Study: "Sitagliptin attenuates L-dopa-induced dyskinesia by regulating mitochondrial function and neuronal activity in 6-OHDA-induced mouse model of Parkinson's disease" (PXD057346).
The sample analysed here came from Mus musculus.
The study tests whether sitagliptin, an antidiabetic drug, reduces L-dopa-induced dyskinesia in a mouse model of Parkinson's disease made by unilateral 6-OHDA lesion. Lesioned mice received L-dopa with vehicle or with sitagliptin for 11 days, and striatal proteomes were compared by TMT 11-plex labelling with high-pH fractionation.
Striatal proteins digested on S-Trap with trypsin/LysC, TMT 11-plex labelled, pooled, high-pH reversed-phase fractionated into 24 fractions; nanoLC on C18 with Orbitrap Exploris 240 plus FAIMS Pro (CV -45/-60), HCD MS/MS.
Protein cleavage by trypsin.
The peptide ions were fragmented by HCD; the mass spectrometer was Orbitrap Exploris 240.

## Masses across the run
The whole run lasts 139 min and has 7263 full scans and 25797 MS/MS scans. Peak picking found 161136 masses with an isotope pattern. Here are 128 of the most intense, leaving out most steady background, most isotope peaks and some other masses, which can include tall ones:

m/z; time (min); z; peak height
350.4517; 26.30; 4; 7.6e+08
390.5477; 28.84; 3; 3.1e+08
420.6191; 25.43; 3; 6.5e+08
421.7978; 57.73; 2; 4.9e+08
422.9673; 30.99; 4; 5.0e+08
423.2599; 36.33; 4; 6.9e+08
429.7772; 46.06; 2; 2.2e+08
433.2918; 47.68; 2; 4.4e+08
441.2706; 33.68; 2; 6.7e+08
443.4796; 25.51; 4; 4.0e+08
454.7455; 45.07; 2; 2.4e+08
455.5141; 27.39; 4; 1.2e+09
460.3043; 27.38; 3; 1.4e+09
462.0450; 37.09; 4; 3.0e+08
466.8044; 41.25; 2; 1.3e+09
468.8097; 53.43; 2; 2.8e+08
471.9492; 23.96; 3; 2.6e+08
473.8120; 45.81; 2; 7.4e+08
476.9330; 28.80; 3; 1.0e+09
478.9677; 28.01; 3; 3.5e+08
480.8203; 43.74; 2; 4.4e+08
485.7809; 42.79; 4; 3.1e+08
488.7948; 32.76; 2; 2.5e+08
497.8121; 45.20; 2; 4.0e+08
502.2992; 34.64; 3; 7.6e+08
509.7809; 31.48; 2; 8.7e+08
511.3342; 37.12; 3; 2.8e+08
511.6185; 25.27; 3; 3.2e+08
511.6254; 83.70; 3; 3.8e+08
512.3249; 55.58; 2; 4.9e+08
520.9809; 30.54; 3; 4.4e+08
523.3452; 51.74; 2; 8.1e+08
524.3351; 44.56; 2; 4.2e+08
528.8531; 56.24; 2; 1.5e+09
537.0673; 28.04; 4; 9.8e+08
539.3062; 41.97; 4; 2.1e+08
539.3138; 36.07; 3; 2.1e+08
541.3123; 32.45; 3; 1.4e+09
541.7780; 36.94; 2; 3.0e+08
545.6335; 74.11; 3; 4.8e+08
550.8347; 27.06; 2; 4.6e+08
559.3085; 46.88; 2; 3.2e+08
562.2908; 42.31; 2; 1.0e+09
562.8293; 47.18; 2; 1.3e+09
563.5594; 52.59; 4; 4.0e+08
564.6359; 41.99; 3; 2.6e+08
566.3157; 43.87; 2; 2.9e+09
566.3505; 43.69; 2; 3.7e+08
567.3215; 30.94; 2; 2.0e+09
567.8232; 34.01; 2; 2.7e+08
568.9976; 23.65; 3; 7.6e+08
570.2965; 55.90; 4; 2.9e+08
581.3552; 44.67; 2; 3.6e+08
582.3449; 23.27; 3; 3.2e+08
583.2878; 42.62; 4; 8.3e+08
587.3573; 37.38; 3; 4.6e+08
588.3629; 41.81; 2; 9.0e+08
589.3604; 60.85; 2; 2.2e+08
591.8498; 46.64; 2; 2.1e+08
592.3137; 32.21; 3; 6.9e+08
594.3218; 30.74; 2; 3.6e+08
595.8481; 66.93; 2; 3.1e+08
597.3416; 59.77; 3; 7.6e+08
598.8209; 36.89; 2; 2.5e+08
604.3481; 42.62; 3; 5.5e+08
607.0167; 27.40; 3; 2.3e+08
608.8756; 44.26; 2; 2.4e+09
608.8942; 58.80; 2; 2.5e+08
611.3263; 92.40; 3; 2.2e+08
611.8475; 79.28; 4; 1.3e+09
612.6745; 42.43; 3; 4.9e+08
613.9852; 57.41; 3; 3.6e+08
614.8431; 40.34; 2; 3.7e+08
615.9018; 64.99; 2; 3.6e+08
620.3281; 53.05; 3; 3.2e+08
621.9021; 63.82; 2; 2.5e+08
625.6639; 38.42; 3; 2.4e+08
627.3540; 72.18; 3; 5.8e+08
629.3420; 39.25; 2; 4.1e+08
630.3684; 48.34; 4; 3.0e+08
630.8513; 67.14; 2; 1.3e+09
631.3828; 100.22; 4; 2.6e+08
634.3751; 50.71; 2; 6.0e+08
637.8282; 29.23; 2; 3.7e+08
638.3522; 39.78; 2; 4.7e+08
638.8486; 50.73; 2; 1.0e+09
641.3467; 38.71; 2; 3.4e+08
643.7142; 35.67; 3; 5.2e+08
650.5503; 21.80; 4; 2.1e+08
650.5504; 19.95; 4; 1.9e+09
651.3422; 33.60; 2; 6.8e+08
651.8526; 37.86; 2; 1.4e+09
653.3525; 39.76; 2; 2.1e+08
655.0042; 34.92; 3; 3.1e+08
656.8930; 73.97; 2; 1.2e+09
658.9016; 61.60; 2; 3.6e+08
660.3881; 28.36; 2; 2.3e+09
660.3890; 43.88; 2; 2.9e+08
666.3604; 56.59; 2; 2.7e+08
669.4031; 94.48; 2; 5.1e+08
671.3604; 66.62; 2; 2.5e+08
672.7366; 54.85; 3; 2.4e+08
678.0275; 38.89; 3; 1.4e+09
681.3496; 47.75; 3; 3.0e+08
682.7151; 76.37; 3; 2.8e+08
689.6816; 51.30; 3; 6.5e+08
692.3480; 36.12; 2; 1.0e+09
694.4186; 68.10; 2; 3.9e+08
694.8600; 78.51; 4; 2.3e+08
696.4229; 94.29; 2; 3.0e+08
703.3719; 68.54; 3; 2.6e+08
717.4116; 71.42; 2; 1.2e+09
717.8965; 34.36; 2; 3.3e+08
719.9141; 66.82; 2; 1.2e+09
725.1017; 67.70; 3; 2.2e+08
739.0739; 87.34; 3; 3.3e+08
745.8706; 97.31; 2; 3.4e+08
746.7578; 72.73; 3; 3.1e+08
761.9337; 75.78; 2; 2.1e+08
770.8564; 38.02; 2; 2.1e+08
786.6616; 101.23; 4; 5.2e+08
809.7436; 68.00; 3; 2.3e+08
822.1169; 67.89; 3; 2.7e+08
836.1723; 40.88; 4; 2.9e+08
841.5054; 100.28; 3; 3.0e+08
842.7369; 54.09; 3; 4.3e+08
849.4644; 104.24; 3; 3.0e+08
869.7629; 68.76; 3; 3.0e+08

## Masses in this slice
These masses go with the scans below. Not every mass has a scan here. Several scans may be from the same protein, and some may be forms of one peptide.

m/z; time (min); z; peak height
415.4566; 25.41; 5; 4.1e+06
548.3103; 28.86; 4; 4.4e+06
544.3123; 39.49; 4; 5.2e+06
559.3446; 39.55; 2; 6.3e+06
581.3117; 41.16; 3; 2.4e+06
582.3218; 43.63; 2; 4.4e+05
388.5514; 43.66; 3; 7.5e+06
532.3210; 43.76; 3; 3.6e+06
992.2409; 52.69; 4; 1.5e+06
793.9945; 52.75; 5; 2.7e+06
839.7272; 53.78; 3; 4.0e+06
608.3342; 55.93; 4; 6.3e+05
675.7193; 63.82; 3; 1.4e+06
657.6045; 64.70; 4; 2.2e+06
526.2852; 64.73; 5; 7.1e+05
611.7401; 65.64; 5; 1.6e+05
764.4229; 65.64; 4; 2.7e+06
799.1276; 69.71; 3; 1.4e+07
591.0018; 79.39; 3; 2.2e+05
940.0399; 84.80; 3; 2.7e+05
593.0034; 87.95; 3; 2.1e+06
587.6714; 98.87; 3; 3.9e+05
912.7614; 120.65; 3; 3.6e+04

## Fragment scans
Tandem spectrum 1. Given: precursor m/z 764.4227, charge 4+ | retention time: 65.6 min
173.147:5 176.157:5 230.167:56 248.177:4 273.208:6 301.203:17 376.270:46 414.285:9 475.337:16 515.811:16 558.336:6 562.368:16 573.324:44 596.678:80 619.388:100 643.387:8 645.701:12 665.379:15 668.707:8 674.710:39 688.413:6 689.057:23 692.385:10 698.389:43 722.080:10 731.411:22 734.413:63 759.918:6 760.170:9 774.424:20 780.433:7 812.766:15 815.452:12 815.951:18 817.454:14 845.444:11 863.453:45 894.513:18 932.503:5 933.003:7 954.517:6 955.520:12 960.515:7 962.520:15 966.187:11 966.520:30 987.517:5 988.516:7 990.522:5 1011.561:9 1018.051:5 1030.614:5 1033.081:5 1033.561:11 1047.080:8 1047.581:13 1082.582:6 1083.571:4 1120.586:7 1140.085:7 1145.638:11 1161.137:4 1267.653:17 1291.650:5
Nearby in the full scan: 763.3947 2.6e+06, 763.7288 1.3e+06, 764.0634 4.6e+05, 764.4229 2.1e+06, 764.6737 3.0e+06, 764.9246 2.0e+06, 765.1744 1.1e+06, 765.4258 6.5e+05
Ion assignments: 376.270 (y1), 475.337 (y2), 562.368 (y3), 619.388 (y4), 734.413 (y5), 863.453 (y6), 962.520 (y7), 1033.561 (y8), 1120.586 (y9), 1267.653 (y10), 955.520 (y14(2+)), 301.203 (b1), 414.285 (b2), 558.336 (b4), 1030.614 (b6), 515.811 (b6(2+)), 1145.638 (b7), 573.324 (b7(2+)), 894.513 (b11(2+)), 596.678 (b11(3+)), 645.701 (b12(3+)), 1011.561 (b13(2+)), 674.710 (b13(3+)), 1047.080 (b14(2+)), 698.389 (b14(3+)), 731.411 (b15(3+)), 1161.137 (b16(2+)), 774.424 (b16(3+)), 812.766 (b17(3+)), 845.444 (y6-H2O), 273.208 (a1), 759.918 (parent-H2O(4+)), 760.170 (parent-NH3(4+)), 643.387 (int DGK(tmt)L), 230.167 (tag ion), 1047.581 (b14(2+)+i)
Peptide call: (tmt)-AIGSK(tmt)DDGK(tmt)LDFSAVEN(deam)GSVK(tmt)
Confidence: 0.99

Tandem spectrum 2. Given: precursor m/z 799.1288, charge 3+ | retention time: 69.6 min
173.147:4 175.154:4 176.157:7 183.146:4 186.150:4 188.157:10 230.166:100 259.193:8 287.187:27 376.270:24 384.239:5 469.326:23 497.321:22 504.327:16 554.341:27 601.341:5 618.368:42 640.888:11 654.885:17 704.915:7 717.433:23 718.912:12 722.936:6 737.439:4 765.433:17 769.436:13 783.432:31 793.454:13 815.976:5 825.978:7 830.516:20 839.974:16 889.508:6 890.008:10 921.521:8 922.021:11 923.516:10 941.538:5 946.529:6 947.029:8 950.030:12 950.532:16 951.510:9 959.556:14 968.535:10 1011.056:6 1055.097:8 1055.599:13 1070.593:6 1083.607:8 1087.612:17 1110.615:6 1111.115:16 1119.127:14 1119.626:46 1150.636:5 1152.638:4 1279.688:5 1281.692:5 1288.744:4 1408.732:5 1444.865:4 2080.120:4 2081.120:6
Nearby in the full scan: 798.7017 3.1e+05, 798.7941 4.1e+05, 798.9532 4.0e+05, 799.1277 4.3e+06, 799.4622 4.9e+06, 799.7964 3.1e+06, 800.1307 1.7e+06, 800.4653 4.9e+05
Ion assignments: 376.270 (y1), 504.327 (y2), 618.368 (y3), 717.433 (y4), 830.516 (y5), 959.556 (y6), 1087.612 (y7), 1444.865 (y8), 722.936 (y8(2+)), 815.976 (y9(2+)), 921.521 (y11(2+)), 950.030 (y12(2+)), 1055.097 (y14(2+)), 287.187 (b1), 384.239 (b2), 497.321 (b3), 554.341 (b4), 765.433 (b6), 951.510 (b7), 654.885 (b8(2+)), 718.912 (b9(2+)), 783.432 (b10(2+)), 839.974 (b11(2+)), 889.508 (b12(2+)), 946.529 (b13(2+)), 601.341 (y3-NH3), 941.538 (y6-H2O), 1070.593 (y7-NH3), 259.193 (a1), 469.326 (a3), 737.439 (a6), 923.516 (a7), 793.454 (parent-NH3(3+)), 230.166 (tag ion), 890.008 (b12(2+)+i), 922.021 (y11(2+)+i), 947.029 (b13(2+)+i), 950.532 (y12(2+)+i), 1055.599 (y14(2+)+i)
Peptide call: (tmt)-GPLGPNWK(tmt)QELVNQK(tmt)
Confidence: 0.99

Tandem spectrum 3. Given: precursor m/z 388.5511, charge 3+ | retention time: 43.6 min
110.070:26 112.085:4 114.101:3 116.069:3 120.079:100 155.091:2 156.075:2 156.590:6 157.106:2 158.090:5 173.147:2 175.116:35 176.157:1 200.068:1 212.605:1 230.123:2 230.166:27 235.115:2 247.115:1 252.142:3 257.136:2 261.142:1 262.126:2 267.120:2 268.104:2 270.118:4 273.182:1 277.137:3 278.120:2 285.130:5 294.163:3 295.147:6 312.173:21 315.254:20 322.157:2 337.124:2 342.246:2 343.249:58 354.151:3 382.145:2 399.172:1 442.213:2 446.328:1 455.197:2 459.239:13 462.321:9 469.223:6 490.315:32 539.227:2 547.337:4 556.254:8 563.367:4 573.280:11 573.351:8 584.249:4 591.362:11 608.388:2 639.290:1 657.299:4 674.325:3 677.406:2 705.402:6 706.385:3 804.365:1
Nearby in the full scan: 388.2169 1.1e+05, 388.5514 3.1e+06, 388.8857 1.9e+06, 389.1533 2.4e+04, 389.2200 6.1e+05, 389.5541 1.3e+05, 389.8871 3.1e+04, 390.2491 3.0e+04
Ion assignments: 175.116 (y1), 312.173 (y2), 156.590 (y2(2+)), 459.239 (y3), 230.123 (y3(2+)), 573.280 (y4), 674.325 (y5), 343.249 (b1), 490.315 (b2), 591.362 (b3), 705.402 (b4), 157.106 (y1-H2O), 158.090 (y1-NH3), 294.163 (y2-H2O), 295.147 (y2-NH3), 442.213 (y3-NH3), 556.254 (y4-NH3), 657.299 (y5-NH3), 804.365 (y6-NH3), 573.351 (b3-H2O), 315.254 (a1), 462.321 (a2), 563.367 (a3), 677.406 (a4), 257.136 (int FH-CO), 285.130 (int FH), 399.172 (int NFH), 110.070 (H immonium), 112.085 (R-NH3 immonium), 120.079 (F immonium), 230.166 (tag ion)
Peptide call: (tmt)-LFTNFHR
Confidence: 0.99

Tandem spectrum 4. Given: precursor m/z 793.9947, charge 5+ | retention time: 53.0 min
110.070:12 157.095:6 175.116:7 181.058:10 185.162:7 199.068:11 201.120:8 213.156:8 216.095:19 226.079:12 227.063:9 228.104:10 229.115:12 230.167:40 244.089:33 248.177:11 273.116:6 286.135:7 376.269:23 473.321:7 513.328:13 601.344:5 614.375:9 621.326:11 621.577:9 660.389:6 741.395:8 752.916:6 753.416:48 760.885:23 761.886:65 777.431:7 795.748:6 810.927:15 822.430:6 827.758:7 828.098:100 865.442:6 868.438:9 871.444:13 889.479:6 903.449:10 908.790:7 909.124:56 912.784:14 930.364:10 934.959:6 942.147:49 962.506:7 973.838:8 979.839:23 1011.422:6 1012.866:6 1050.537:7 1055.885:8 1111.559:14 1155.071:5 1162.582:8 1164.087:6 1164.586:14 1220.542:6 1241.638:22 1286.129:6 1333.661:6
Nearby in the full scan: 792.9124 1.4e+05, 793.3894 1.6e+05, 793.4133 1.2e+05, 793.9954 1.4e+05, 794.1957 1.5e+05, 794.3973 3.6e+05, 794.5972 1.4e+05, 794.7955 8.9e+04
Ion assignments: 376.269 (y1), 513.328 (y2), 614.375 (y3), 777.431 (y4), 962.506 (y6), 660.389 (y7(2+)), 753.416 (y9(2+)), 810.927 (y10(2+)), 868.438 (y11(2+)), 741.395 (y13(3+)), 795.748 (y14(3+)), 1241.638 (y15(2+)), 828.098 (y15(3+)), 909.124 (y17(3+)), 942.147 (y18(3+)), 979.839 (y19(3+)), 1012.866 (y20(3+)), 1055.885 (y21(3+)), 244.089 (b2), 930.364 (b10), 226.079 (b2-H2O), 227.063 (b2-NH3), 1011.422 (b11-H2O), 216.095 (a2), 157.095 (int GV), 185.162 (int VL-CO), 201.120 (int VE-CO), 213.156 (int VL), 229.115 (int VE), 273.116 (int TGGG), 286.135 (int EGV), 601.344 (int GEK(tmt)G), 110.070 (H immonium), 230.167 (tag ion)
Peptide call: NETGGGEGVEVLVNEPYEK(tmt)DDGEK(tmt)GQYTHK(tmt)
Confidence: 0.99

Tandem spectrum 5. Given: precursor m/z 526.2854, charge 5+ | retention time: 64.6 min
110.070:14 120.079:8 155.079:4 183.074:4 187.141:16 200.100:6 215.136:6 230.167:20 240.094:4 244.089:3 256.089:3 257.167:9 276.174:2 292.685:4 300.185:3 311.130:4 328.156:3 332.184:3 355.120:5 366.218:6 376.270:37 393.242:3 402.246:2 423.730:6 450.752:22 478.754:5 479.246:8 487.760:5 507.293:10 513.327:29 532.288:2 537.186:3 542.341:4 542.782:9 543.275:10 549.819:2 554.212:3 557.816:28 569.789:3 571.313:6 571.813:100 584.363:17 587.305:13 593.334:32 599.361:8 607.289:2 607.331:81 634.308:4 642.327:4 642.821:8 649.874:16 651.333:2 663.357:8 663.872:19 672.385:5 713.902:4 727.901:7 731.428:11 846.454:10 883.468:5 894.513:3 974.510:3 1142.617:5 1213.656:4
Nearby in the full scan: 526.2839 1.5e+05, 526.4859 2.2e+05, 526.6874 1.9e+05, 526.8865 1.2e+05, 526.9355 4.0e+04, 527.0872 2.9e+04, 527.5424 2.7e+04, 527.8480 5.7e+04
Ion assignments: 376.270 (y1), 513.327 (y2), 257.167 (y2(2+)), 584.363 (y3), 292.685 (y3(2+)), 731.428 (y4), 366.218 (y4(2+)), 846.454 (y5), 423.730 (y5(2+)), 974.510 (y6), 487.760 (y6(2+)), 587.305 (y8(2+)), 651.333 (y9(2+)), 542.341 (b3), 393.242 (b5(2+)), 450.752 (b6(2+)), 507.293 (b7(2+)), 1142.617 (b8), 571.813 (b8(2+)), 1213.656 (b9), 607.331 (b9(2+)), 663.872 (b10(2+)), 727.901 (b11(2+)), 478.754 (y6-H2O(2+)), 479.246 (y6-NH3(2+)), 542.782 (y7-H2O(2+)), 543.275 (y7-NH3(2+)), 642.327 (y9-H2O(2+)), 642.821 (y9-NH3(2+)), 883.468 (b6-NH3), 200.100 (int QA), 244.089 (int QD), 328.156 (int QAQ), 110.070 (H immonium), 120.079 (F immonium), 230.167 (tag ion)
Peptide call: (tmt)-AQLSRDLEALQAQQDFAHK(tmt)
Confidence: 0.99

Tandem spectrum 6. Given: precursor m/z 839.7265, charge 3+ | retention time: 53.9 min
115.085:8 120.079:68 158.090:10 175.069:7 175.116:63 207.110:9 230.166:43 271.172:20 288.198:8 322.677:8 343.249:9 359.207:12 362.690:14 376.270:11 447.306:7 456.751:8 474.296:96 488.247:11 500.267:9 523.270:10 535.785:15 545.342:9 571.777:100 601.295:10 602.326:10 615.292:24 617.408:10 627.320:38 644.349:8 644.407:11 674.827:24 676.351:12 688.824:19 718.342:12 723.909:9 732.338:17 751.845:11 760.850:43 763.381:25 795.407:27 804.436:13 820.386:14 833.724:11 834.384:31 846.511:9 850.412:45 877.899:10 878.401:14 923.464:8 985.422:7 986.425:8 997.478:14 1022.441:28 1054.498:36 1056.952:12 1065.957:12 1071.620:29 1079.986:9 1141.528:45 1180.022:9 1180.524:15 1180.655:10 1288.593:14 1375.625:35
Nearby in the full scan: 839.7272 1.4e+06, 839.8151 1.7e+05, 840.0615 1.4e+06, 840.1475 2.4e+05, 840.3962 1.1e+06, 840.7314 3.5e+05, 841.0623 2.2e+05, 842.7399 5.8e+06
Ion assignments: 175.116 (y1), 288.198 (y2), 474.296 (y4), 676.351 (y6), 763.381 (y7), 850.412 (y8), 997.478 (y9), 1054.498 (y10), 1141.528 (y11), 1288.593 (y12), 1375.625 (y13), 1079.986 (y20(2+)), 359.207 (b1), 488.247 (b2), 644.349 (b3), 322.677 (b3(2+)), 571.777 (b8(2+)), 615.292 (b9(2+)), 688.824 (b10(2+)), 732.338 (b11(2+)), 760.850 (b12(2+)), 834.384 (b13(2+)), 877.899 (b14(2+)), 1022.441 (b17(2+)), 1065.957 (b18(2+)), 158.090 (y1-NH3), 271.172 (y2-NH3), 627.320 (b3-NH3), 362.690 (b4-NH3(2+)), 795.407 (b5-NH3), 923.464 (b6-NH3), 751.845 (b12-H2O(2+)), 1056.952 (b18-H2O(2+)), 833.724 (parent-H2O(3+)), 175.069 (int SS), 120.079 (F immonium), 230.166 (tag ion), 878.401 (b14(2+)+i)
Peptide call: (tmt)-EERPAQSDSFSGFSSSDSVLR
Confidence: 0.99
Apparently also in the isolation window: (tmt)-LTTVC(cam)PTSK(tmt)PQTQGLAK(tmt), 3+, precursor 839.82. Ions: 376.270 (y1), 447.306 (y2), 545.342 (b3), 617.408 (y4), 644.407 (b4), 804.436 (b5), 846.511 (y6), 1071.620 (y8)

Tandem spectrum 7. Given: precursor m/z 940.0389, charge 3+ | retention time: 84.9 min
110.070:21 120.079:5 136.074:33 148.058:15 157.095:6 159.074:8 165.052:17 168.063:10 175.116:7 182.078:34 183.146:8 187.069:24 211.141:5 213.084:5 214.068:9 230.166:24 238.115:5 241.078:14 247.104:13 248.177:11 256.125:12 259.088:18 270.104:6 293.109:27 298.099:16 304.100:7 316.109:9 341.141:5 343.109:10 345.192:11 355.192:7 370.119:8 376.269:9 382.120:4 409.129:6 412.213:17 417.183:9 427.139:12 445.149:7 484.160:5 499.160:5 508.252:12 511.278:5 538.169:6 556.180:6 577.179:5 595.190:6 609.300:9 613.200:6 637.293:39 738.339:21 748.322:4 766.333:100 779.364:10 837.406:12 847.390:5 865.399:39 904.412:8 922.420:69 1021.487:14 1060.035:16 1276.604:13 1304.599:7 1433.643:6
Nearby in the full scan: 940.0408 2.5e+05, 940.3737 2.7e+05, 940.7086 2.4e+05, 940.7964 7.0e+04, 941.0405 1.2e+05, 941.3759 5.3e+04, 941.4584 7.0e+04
Ion assignments: no ion series assigned
Peptide call: no reliable match

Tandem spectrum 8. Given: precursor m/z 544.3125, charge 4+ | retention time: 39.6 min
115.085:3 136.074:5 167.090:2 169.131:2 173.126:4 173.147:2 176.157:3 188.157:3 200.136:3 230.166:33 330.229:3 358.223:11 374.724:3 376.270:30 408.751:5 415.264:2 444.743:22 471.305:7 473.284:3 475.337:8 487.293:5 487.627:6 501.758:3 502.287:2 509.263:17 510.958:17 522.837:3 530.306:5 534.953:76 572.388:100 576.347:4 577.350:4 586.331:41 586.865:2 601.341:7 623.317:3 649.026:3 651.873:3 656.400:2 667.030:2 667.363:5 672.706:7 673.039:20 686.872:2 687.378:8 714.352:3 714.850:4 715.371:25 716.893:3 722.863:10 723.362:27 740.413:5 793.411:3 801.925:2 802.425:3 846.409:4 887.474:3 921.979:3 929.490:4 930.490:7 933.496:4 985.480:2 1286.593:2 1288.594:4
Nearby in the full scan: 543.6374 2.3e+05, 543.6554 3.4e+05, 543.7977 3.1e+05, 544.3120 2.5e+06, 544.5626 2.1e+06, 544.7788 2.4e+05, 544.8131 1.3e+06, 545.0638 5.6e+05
Ion assignments: 376.270 (y1), 475.337 (y2), 572.388 (y3), 522.837 (y5(2+)), 586.865 (y6(2+)), 487.293 (y8(3+)), 530.306 (y9(3+)), 358.223 (b1), 471.305 (b2), 586.331 (b3), 715.371 (b4), 846.409 (b5), 501.758 (b6(2+)), 801.925 (b9(2+)), 534.953 (b9(3+)), 656.400 (y7-NH3(2+)), 985.480 (b6-NH3), 793.411 (b9-NH3(2+)), 330.229 (a1), 687.378 (a4), 473.284 (int K(tmt)D), 601.341 (int QK(tmt)D), 230.166 (tag ion), 487.627 (y8(3+)+i), 802.425 (b9(2+)+i)
Peptide call: (tmt)-QLDEMRQK(tmt)DPVK(tmt)
Confidence: 0.99

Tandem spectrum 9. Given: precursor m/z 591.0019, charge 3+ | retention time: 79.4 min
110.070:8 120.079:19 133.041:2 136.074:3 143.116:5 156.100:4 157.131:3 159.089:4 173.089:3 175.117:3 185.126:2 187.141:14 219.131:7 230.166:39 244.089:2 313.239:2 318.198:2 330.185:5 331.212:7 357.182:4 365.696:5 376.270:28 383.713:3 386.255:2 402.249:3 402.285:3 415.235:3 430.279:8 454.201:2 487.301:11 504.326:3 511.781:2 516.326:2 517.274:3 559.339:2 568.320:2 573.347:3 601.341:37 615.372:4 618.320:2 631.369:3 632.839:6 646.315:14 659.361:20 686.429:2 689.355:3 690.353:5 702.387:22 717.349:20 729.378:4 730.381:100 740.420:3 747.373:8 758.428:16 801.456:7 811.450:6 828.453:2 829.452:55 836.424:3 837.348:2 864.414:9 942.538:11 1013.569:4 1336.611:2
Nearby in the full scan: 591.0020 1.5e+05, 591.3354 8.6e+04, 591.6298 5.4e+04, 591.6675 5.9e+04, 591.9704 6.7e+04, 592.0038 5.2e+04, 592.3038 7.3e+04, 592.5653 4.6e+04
Ion assignments: 376.270 (y1), 659.361 (y3), 330.185 (y3(2+)), 758.428 (y4), 415.235 (y5(2+)), 331.212 (b1), 430.279 (b2), 487.301 (b3), 601.341 (b4), 730.381 (b5), 829.452 (b6), 942.538 (b7), 1013.569 (b8), 740.420 (y4-H2O), 402.285 (a2), 573.347 (a4), 702.387 (a5), 801.456 (a6), 157.131 (int IA-CO), 185.126 (int IA), 244.089 (int NE), 454.201 (int AVD(-h2o)W), 159.089 (W immonium), 230.166 (tag ion)
Peptide call: (tmt)-TVGNEVIAVD(-h2o)WK(tmt)
Confidence: 0.90

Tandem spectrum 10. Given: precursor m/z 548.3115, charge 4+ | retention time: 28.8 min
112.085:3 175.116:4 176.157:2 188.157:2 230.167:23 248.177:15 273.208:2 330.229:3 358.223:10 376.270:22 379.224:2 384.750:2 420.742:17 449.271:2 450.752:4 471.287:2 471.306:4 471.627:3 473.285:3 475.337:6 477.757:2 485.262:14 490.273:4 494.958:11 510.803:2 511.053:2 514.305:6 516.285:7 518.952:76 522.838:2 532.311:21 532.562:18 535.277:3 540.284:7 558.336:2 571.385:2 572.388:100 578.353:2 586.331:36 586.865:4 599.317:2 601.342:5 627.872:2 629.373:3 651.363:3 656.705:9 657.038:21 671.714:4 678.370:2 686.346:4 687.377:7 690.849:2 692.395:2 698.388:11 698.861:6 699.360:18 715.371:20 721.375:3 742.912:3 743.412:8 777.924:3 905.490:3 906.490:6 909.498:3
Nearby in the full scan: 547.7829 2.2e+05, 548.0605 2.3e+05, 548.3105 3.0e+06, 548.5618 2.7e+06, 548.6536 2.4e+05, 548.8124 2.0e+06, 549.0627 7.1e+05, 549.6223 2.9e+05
Relative to scan 8, the neutral mass is about 16.00 Da heavier. The peaks in common include that scan's b2, b3, b4, y1, y2, y3, y5(2+) and y6(2+). Moved by the same mass, divided by the ion's charge: that scan's b9(3+) to 540.284.
Ion assignments: 376.270 (y1), 475.337 (y2), 572.388 (y3), 522.838 (y5(2+)), 586.865 (y6(2+)), 358.223 (b1), 471.306 (b2), 586.331 (b3), 715.371 (b4), 540.284 (b9(3+)), 578.353 (y6-NH3(2+)), 743.412 (b8-H2O(2+)), 330.229 (a1), 558.336 (a3), 687.377 (a4), 532.311 (parent-CH4SO(4+)), 601.342 (int QK(tmt)D), 698.388 (int QK(tmt)DP), 112.085 (R-NH3 immonium), 230.167 (tag ion), 532.562 (parent-CH4SO(4+)+i)
Peptide call: (tmt)-QLDEM(ox)RQK(tmt)DPVK(tmt)
Confidence: 0.99

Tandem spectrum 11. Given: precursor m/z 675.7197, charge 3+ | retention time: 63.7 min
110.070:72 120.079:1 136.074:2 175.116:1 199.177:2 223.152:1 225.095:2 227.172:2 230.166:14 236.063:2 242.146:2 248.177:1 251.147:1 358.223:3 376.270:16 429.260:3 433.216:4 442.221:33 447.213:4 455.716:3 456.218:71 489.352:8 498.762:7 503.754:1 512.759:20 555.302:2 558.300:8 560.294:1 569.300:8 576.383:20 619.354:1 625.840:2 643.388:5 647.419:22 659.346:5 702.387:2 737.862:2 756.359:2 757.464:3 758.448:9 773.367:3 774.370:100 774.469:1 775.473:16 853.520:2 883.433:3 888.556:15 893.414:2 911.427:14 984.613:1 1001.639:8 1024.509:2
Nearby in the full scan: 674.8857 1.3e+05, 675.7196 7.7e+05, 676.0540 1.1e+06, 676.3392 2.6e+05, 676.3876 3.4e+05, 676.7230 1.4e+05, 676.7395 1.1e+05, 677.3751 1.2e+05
Ion assignments: 376.270 (y1), 489.352 (y2), 576.383 (y3), 647.419 (y4), 775.473 (y5), 888.556 (y6), 1001.639 (y7), 358.223 (b1), 429.260 (b2), 558.300 (b3), 659.346 (b4), 774.370 (b5), 911.427 (b6), 456.218 (b6(2+)), 1024.509 (b7), 512.759 (b7(2+)), 569.300 (b8(2+)), 625.840 (b9(2+)), 757.464 (y5-H2O), 758.448 (y5-NH3), 984.613 (y7-NH3), 756.359 (b5-H2O), 893.414 (b6-H2O), 447.213 (b6-H2O(2+)), 503.754 (b7-H2O(2+)), 560.294 (b8-H2O(2+)), 883.433 (a6), 199.177 (int LL-CO), 223.152 (int HL-CO), 227.172 (int LL), 242.146 (int LQ), 251.147 (int HL), 110.070 (H immonium), 230.166 (tag ion)
Peptide call: (tmt)-QAETDHLLLQASLK(tmt)
Confidence: 0.99

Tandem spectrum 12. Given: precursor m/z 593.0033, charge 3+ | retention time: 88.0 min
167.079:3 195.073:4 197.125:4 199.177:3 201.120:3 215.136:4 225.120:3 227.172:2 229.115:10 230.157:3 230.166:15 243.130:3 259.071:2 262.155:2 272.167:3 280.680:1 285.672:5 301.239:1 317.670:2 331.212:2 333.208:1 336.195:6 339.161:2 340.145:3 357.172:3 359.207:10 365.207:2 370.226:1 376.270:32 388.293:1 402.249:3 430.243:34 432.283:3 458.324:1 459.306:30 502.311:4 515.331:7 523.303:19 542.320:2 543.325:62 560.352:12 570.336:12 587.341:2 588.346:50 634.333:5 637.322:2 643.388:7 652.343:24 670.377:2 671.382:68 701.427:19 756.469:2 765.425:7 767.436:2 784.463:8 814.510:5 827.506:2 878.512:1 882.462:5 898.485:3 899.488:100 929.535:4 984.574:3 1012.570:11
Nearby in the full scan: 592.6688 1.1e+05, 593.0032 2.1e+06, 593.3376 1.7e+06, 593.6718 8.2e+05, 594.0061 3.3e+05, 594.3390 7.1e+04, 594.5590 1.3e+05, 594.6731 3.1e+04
Ion assignments: 376.270 (y1), 523.303 (y2), 262.155 (y2(2+)), 652.343 (y3), 765.425 (y4), 878.512 (y5), 359.207 (b1), 430.243 (b2), 543.325 (b3), 671.382 (b4), 784.463 (b5), 899.488 (b6), 1012.570 (b7), 459.306 (y2-CH4SO), 230.157 (y2-CH4SO(2+)), 588.346 (y3-CH4SO), 634.333 (y3-H2O), 317.670 (y3-H2O(2+)), 701.427 (y4-CH4SO), 814.510 (y5-CH4SO), 929.535 (y6-CH4SO), 767.436 (b5-NH3), 882.462 (b6-NH3), 331.212 (a1), 402.249 (a2), 515.331 (a3), 643.388 (a4), 756.469 (a5), 984.574 (a7), 199.177 (int LL-CO), 201.120 (int LD-CO), 215.136 (int LE-CO), 225.120 (int LE-H2O), 227.172 (int LL), 229.115 (int LD), 243.130 (int LE), 357.172 (int QLD), 230.166 (tag ion)
Peptide call: (tmt)-EALQLDLLEM(ox)K(tmt)
Confidence: 0.99

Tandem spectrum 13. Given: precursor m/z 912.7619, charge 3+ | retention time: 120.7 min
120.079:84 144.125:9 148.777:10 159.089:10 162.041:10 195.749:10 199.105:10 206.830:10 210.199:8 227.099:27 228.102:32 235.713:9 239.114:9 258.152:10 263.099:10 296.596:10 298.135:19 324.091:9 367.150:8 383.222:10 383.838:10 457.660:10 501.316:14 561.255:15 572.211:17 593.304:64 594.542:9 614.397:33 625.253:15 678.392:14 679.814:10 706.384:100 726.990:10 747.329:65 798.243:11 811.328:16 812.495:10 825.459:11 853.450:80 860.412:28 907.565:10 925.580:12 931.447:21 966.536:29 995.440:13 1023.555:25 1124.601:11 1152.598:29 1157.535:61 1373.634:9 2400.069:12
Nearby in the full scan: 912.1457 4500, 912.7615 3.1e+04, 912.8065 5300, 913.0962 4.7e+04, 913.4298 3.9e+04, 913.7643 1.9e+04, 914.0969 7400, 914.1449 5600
Ion assignments: 625.253 (y5), 811.328 (y6), 995.440 (y8), 593.304 (b3), 706.384 (b4), 853.450 (b5), 966.536 (b6), 1023.555 (b7), 1152.598 (b8), 258.152 (y2-CH4SO), 561.255 (y5-CH4SO), 747.329 (y6-CH4SO), 860.412 (y7-CH4SO), 931.447 (y8-CH4SO), 1157.535 (y10-CH4SO), 678.392 (a4), 825.459 (a5), 1124.601 (a8), 199.105 (int TP), 227.099 (int PE), 263.099 (int FD), 298.135 (int PEA), 120.079 (F immonium), 159.089 (W immonium)
Peptide call: (tmt)-FSEIFLGEFDTPEAIWSSEM(ox)R
Confidence: 0.90

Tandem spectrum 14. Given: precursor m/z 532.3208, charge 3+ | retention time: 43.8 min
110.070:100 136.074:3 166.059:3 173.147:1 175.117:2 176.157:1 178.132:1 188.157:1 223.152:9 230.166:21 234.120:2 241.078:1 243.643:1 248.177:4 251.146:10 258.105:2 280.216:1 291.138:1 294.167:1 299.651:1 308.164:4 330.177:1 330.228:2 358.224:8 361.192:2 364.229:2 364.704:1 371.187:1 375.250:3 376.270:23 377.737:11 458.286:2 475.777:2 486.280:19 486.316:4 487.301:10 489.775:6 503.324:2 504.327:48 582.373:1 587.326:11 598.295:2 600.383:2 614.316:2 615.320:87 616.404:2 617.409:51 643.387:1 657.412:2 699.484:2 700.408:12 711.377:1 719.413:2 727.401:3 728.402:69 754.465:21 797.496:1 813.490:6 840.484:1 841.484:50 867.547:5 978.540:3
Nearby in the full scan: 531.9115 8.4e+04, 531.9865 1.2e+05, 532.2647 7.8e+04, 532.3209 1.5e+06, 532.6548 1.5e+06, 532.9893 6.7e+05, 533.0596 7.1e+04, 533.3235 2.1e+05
Ion assignments: 376.270 (y1), 504.327 (y2), 617.409 (y3), 754.465 (y4), 377.737 (y4(2+)), 867.547 (y5), 358.224 (b1), 486.280 (b2), 615.320 (b3), 728.402 (b4), 841.484 (b5), 978.540 (b6), 489.775 (b6(2+)), 486.316 (y2-H2O), 487.301 (y2-NH3), 600.383 (y3-NH3), 598.295 (b3-NH3), 711.377 (b4-NH3), 330.228 (a1), 458.286 (a2), 587.326 (a3), 700.408 (a4), 813.490 (a5), 223.152 (int IH-CO), 251.146 (int IH), 258.105 (int QE), 364.229 (int IIH), 371.187 (int QEI), 110.070 (H immonium), 230.166 (tag ion)
Peptide call: (tmt)-QQEIIHLQK(tmt)
Confidence: 0.99

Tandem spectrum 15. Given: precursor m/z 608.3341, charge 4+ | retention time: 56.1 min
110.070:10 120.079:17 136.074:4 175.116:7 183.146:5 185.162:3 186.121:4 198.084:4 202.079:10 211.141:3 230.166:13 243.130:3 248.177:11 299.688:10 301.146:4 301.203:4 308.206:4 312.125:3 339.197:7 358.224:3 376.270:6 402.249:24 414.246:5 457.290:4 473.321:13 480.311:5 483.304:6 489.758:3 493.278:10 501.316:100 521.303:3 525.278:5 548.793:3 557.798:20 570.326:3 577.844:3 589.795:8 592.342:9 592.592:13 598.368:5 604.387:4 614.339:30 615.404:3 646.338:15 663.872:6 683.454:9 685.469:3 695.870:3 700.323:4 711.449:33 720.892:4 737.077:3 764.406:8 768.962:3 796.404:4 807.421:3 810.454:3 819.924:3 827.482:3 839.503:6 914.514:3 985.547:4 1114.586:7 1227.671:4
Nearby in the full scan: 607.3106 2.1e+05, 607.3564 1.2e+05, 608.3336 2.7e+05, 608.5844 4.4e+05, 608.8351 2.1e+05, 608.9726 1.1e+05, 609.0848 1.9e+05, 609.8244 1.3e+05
Ion assignments: 175.116 (y1), 489.758 (y6(2+)), 525.278 (y7(2+)), 589.795 (y8(2+)), 646.338 (y9(2+)), 695.870 (y10(2+)), 796.404 (y12(2+)), 301.203 (b1), 402.249 (b2), 501.316 (b3), 598.368 (b4), 711.449 (b5), 839.503 (b6), 615.404 (y3-CH4SO), 827.482 (y5-CH4SO), 914.514 (y6-CH4SO), 985.547 (y7-CH4SO), 493.278 (y7-CH4SO(2+)), 1114.586 (y8-CH4SO), 557.798 (y8-CH4SO(2+)), 1227.671 (y9-CH4SO), 614.339 (y9-CH4SO(2+)), 663.872 (y10-CH4SO(2+)), 764.406 (y12-CH4SO(2+)), 483.304 (b3-H2O), 473.321 (a3), 683.454 (a5), 183.146 (int PL-CO), 202.079 (int SN), 211.141 (int PL), 243.130 (int IE), 301.146 (int SNV), 339.197 (int PLQ), 230.166 (tag ion)
Peptide call: (tmt)-ATVPLQSNVIEASPDM(ox)K(tmt)R
Confidence: 0.99

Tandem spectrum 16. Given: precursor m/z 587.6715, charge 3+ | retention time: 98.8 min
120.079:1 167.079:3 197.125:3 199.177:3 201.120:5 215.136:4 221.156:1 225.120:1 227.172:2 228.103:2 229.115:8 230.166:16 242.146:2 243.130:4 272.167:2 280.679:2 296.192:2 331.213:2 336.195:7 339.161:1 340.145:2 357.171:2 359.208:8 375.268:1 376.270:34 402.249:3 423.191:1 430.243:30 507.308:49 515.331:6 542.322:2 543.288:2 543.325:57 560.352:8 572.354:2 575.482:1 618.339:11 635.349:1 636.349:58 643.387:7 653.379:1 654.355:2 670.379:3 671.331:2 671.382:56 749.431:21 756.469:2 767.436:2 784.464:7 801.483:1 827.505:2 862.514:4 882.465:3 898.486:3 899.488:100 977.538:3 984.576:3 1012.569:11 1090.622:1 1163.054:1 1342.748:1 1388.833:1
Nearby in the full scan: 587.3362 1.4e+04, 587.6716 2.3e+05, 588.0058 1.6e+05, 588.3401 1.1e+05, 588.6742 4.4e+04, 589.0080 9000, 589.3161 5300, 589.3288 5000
Against scan 12, this peptide measures about 16.00 Da lighter. Recurring here: scan 12's b1, b2, b3, b4, b5, b6, b7 and y1. Moved by the same mass: that scan's y2 to 507.308, y3 to 636.349, y4 to 749.431, y5 to 862.514.
Ion assignments: 376.270 (y1), 507.308 (y2), 636.349 (y3), 749.431 (y4), 862.514 (y5), 977.538 (y6), 1090.622 (y7), 359.208 (b1), 430.243 (b2), 543.325 (b3), 671.382 (b4), 784.464 (b5), 899.488 (b6), 1012.569 (b7), 618.339 (y3-H2O), 654.355 (b4-NH3), 767.436 (b5-NH3), 882.465 (b6-NH3), 331.213 (a1), 402.249 (a2), 515.331 (a3), 643.387 (a4), 756.469 (a5), 984.576 (a7), 199.177 (int LL-CO), 201.120 (int LD-CO), 215.136 (int LE-CO), 225.120 (int LE-H2O), 227.172 (int LL), 229.115 (int LD), 242.146 (int LQ), 243.130 (int LE), 357.171 (int QLD), 230.166 (tag ion)
Peptide call: (tmt)-EALQLDLLEMK(tmt)
Confidence: 0.99

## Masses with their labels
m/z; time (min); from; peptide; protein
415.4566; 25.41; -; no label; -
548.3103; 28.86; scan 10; (tmt)-QLDEM(ox)RQK(tmt)DPVK(tmt); Pitpna
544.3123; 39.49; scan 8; (tmt)-QLDEMRQK(tmt)DPVK(tmt); Pitpna
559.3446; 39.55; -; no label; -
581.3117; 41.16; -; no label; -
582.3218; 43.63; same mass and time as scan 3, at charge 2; (tmt)-LFTNFHR; Pitpna
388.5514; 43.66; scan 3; (tmt)-LFTNFHR; Pitpna
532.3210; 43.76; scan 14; (tmt)-QQEIIHLQK(tmt); Gcc2
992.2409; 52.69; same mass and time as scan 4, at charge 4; NETGGGEGVEVLVNEPYEK(tmt)DDGEK(tmt)GQYTHK(tmt); Pitpna
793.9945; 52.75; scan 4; NETGGGEGVEVLVNEPYEK(tmt)DDGEK(tmt)GQYTHK(tmt); Pitpna
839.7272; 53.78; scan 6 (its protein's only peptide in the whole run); (tmt)-EERPAQSDSFSGFSSSDSVLR; Rftn2 (rests on one peptide)
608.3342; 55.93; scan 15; (tmt)-ATVPLQSNVIEASPDM(ox)K(tmt)R; Dnajc13
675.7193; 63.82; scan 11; (tmt)-QAETDHLLLQASLK(tmt); Gcc2
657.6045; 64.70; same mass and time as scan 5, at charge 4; (tmt)-AQLSRDLEALQAQQDFAHK(tmt); Gcc2
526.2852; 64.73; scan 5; (tmt)-AQLSRDLEALQAQQDFAHK(tmt); Gcc2
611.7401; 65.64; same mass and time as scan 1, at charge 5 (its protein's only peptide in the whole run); (tmt)-AIGSK(tmt)DDGK(tmt)LDFSAVEN(deam)GSVK(tmt); Vrk1 (rests on one peptide)
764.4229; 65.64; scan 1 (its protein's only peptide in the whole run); (tmt)-AIGSK(tmt)DDGK(tmt)LDFSAVEN(deam)GSVK(tmt); Vrk1 (rests on one peptide)
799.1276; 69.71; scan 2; (tmt)-GPLGPNWK(tmt)QELVNQK(tmt); Pitpna
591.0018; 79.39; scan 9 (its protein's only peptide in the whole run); (tmt)-TVGNEVIAVD(-h2o)WK(tmt); Fam131b (rests on one peptide)
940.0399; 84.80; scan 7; no label; -
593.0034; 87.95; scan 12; (tmt)-EALQLDLLEM(ox)K(tmt); Gcc2
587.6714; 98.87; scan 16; (tmt)-EALQLDLLEMK(tmt); Gcc2
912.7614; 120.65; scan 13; (tmt)-FSEIFLGEFDTPEAIWSSEM(ox)R; Dnajc13

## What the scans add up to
- Scans 2, 3, 4, 8 and 10: 4 peptides of Phosphatidylinositol transfer protein alpha isoform (Pitpna, P53810). These scans cover residues 32-61, 172-186, 221-227 and 254-265 of its 271 residues.
- Scans 5, 11, 12, 14 and 16: 4 peptides of GRIP and coiled-coil domain-containing protein 2 (Gcc2, Q8CHG3). These scans cover residues 212-220, 694-712, 846-856 and 1229-1242 of its 1680 residues.
- Scans 13 and 15: 2 peptides of DnaJ heat shock protein family (Hsp40) member C13 (Dnajc13, D4AFX7). These scans cover residues 958-975 and 1193-1213 of its 2248 residues.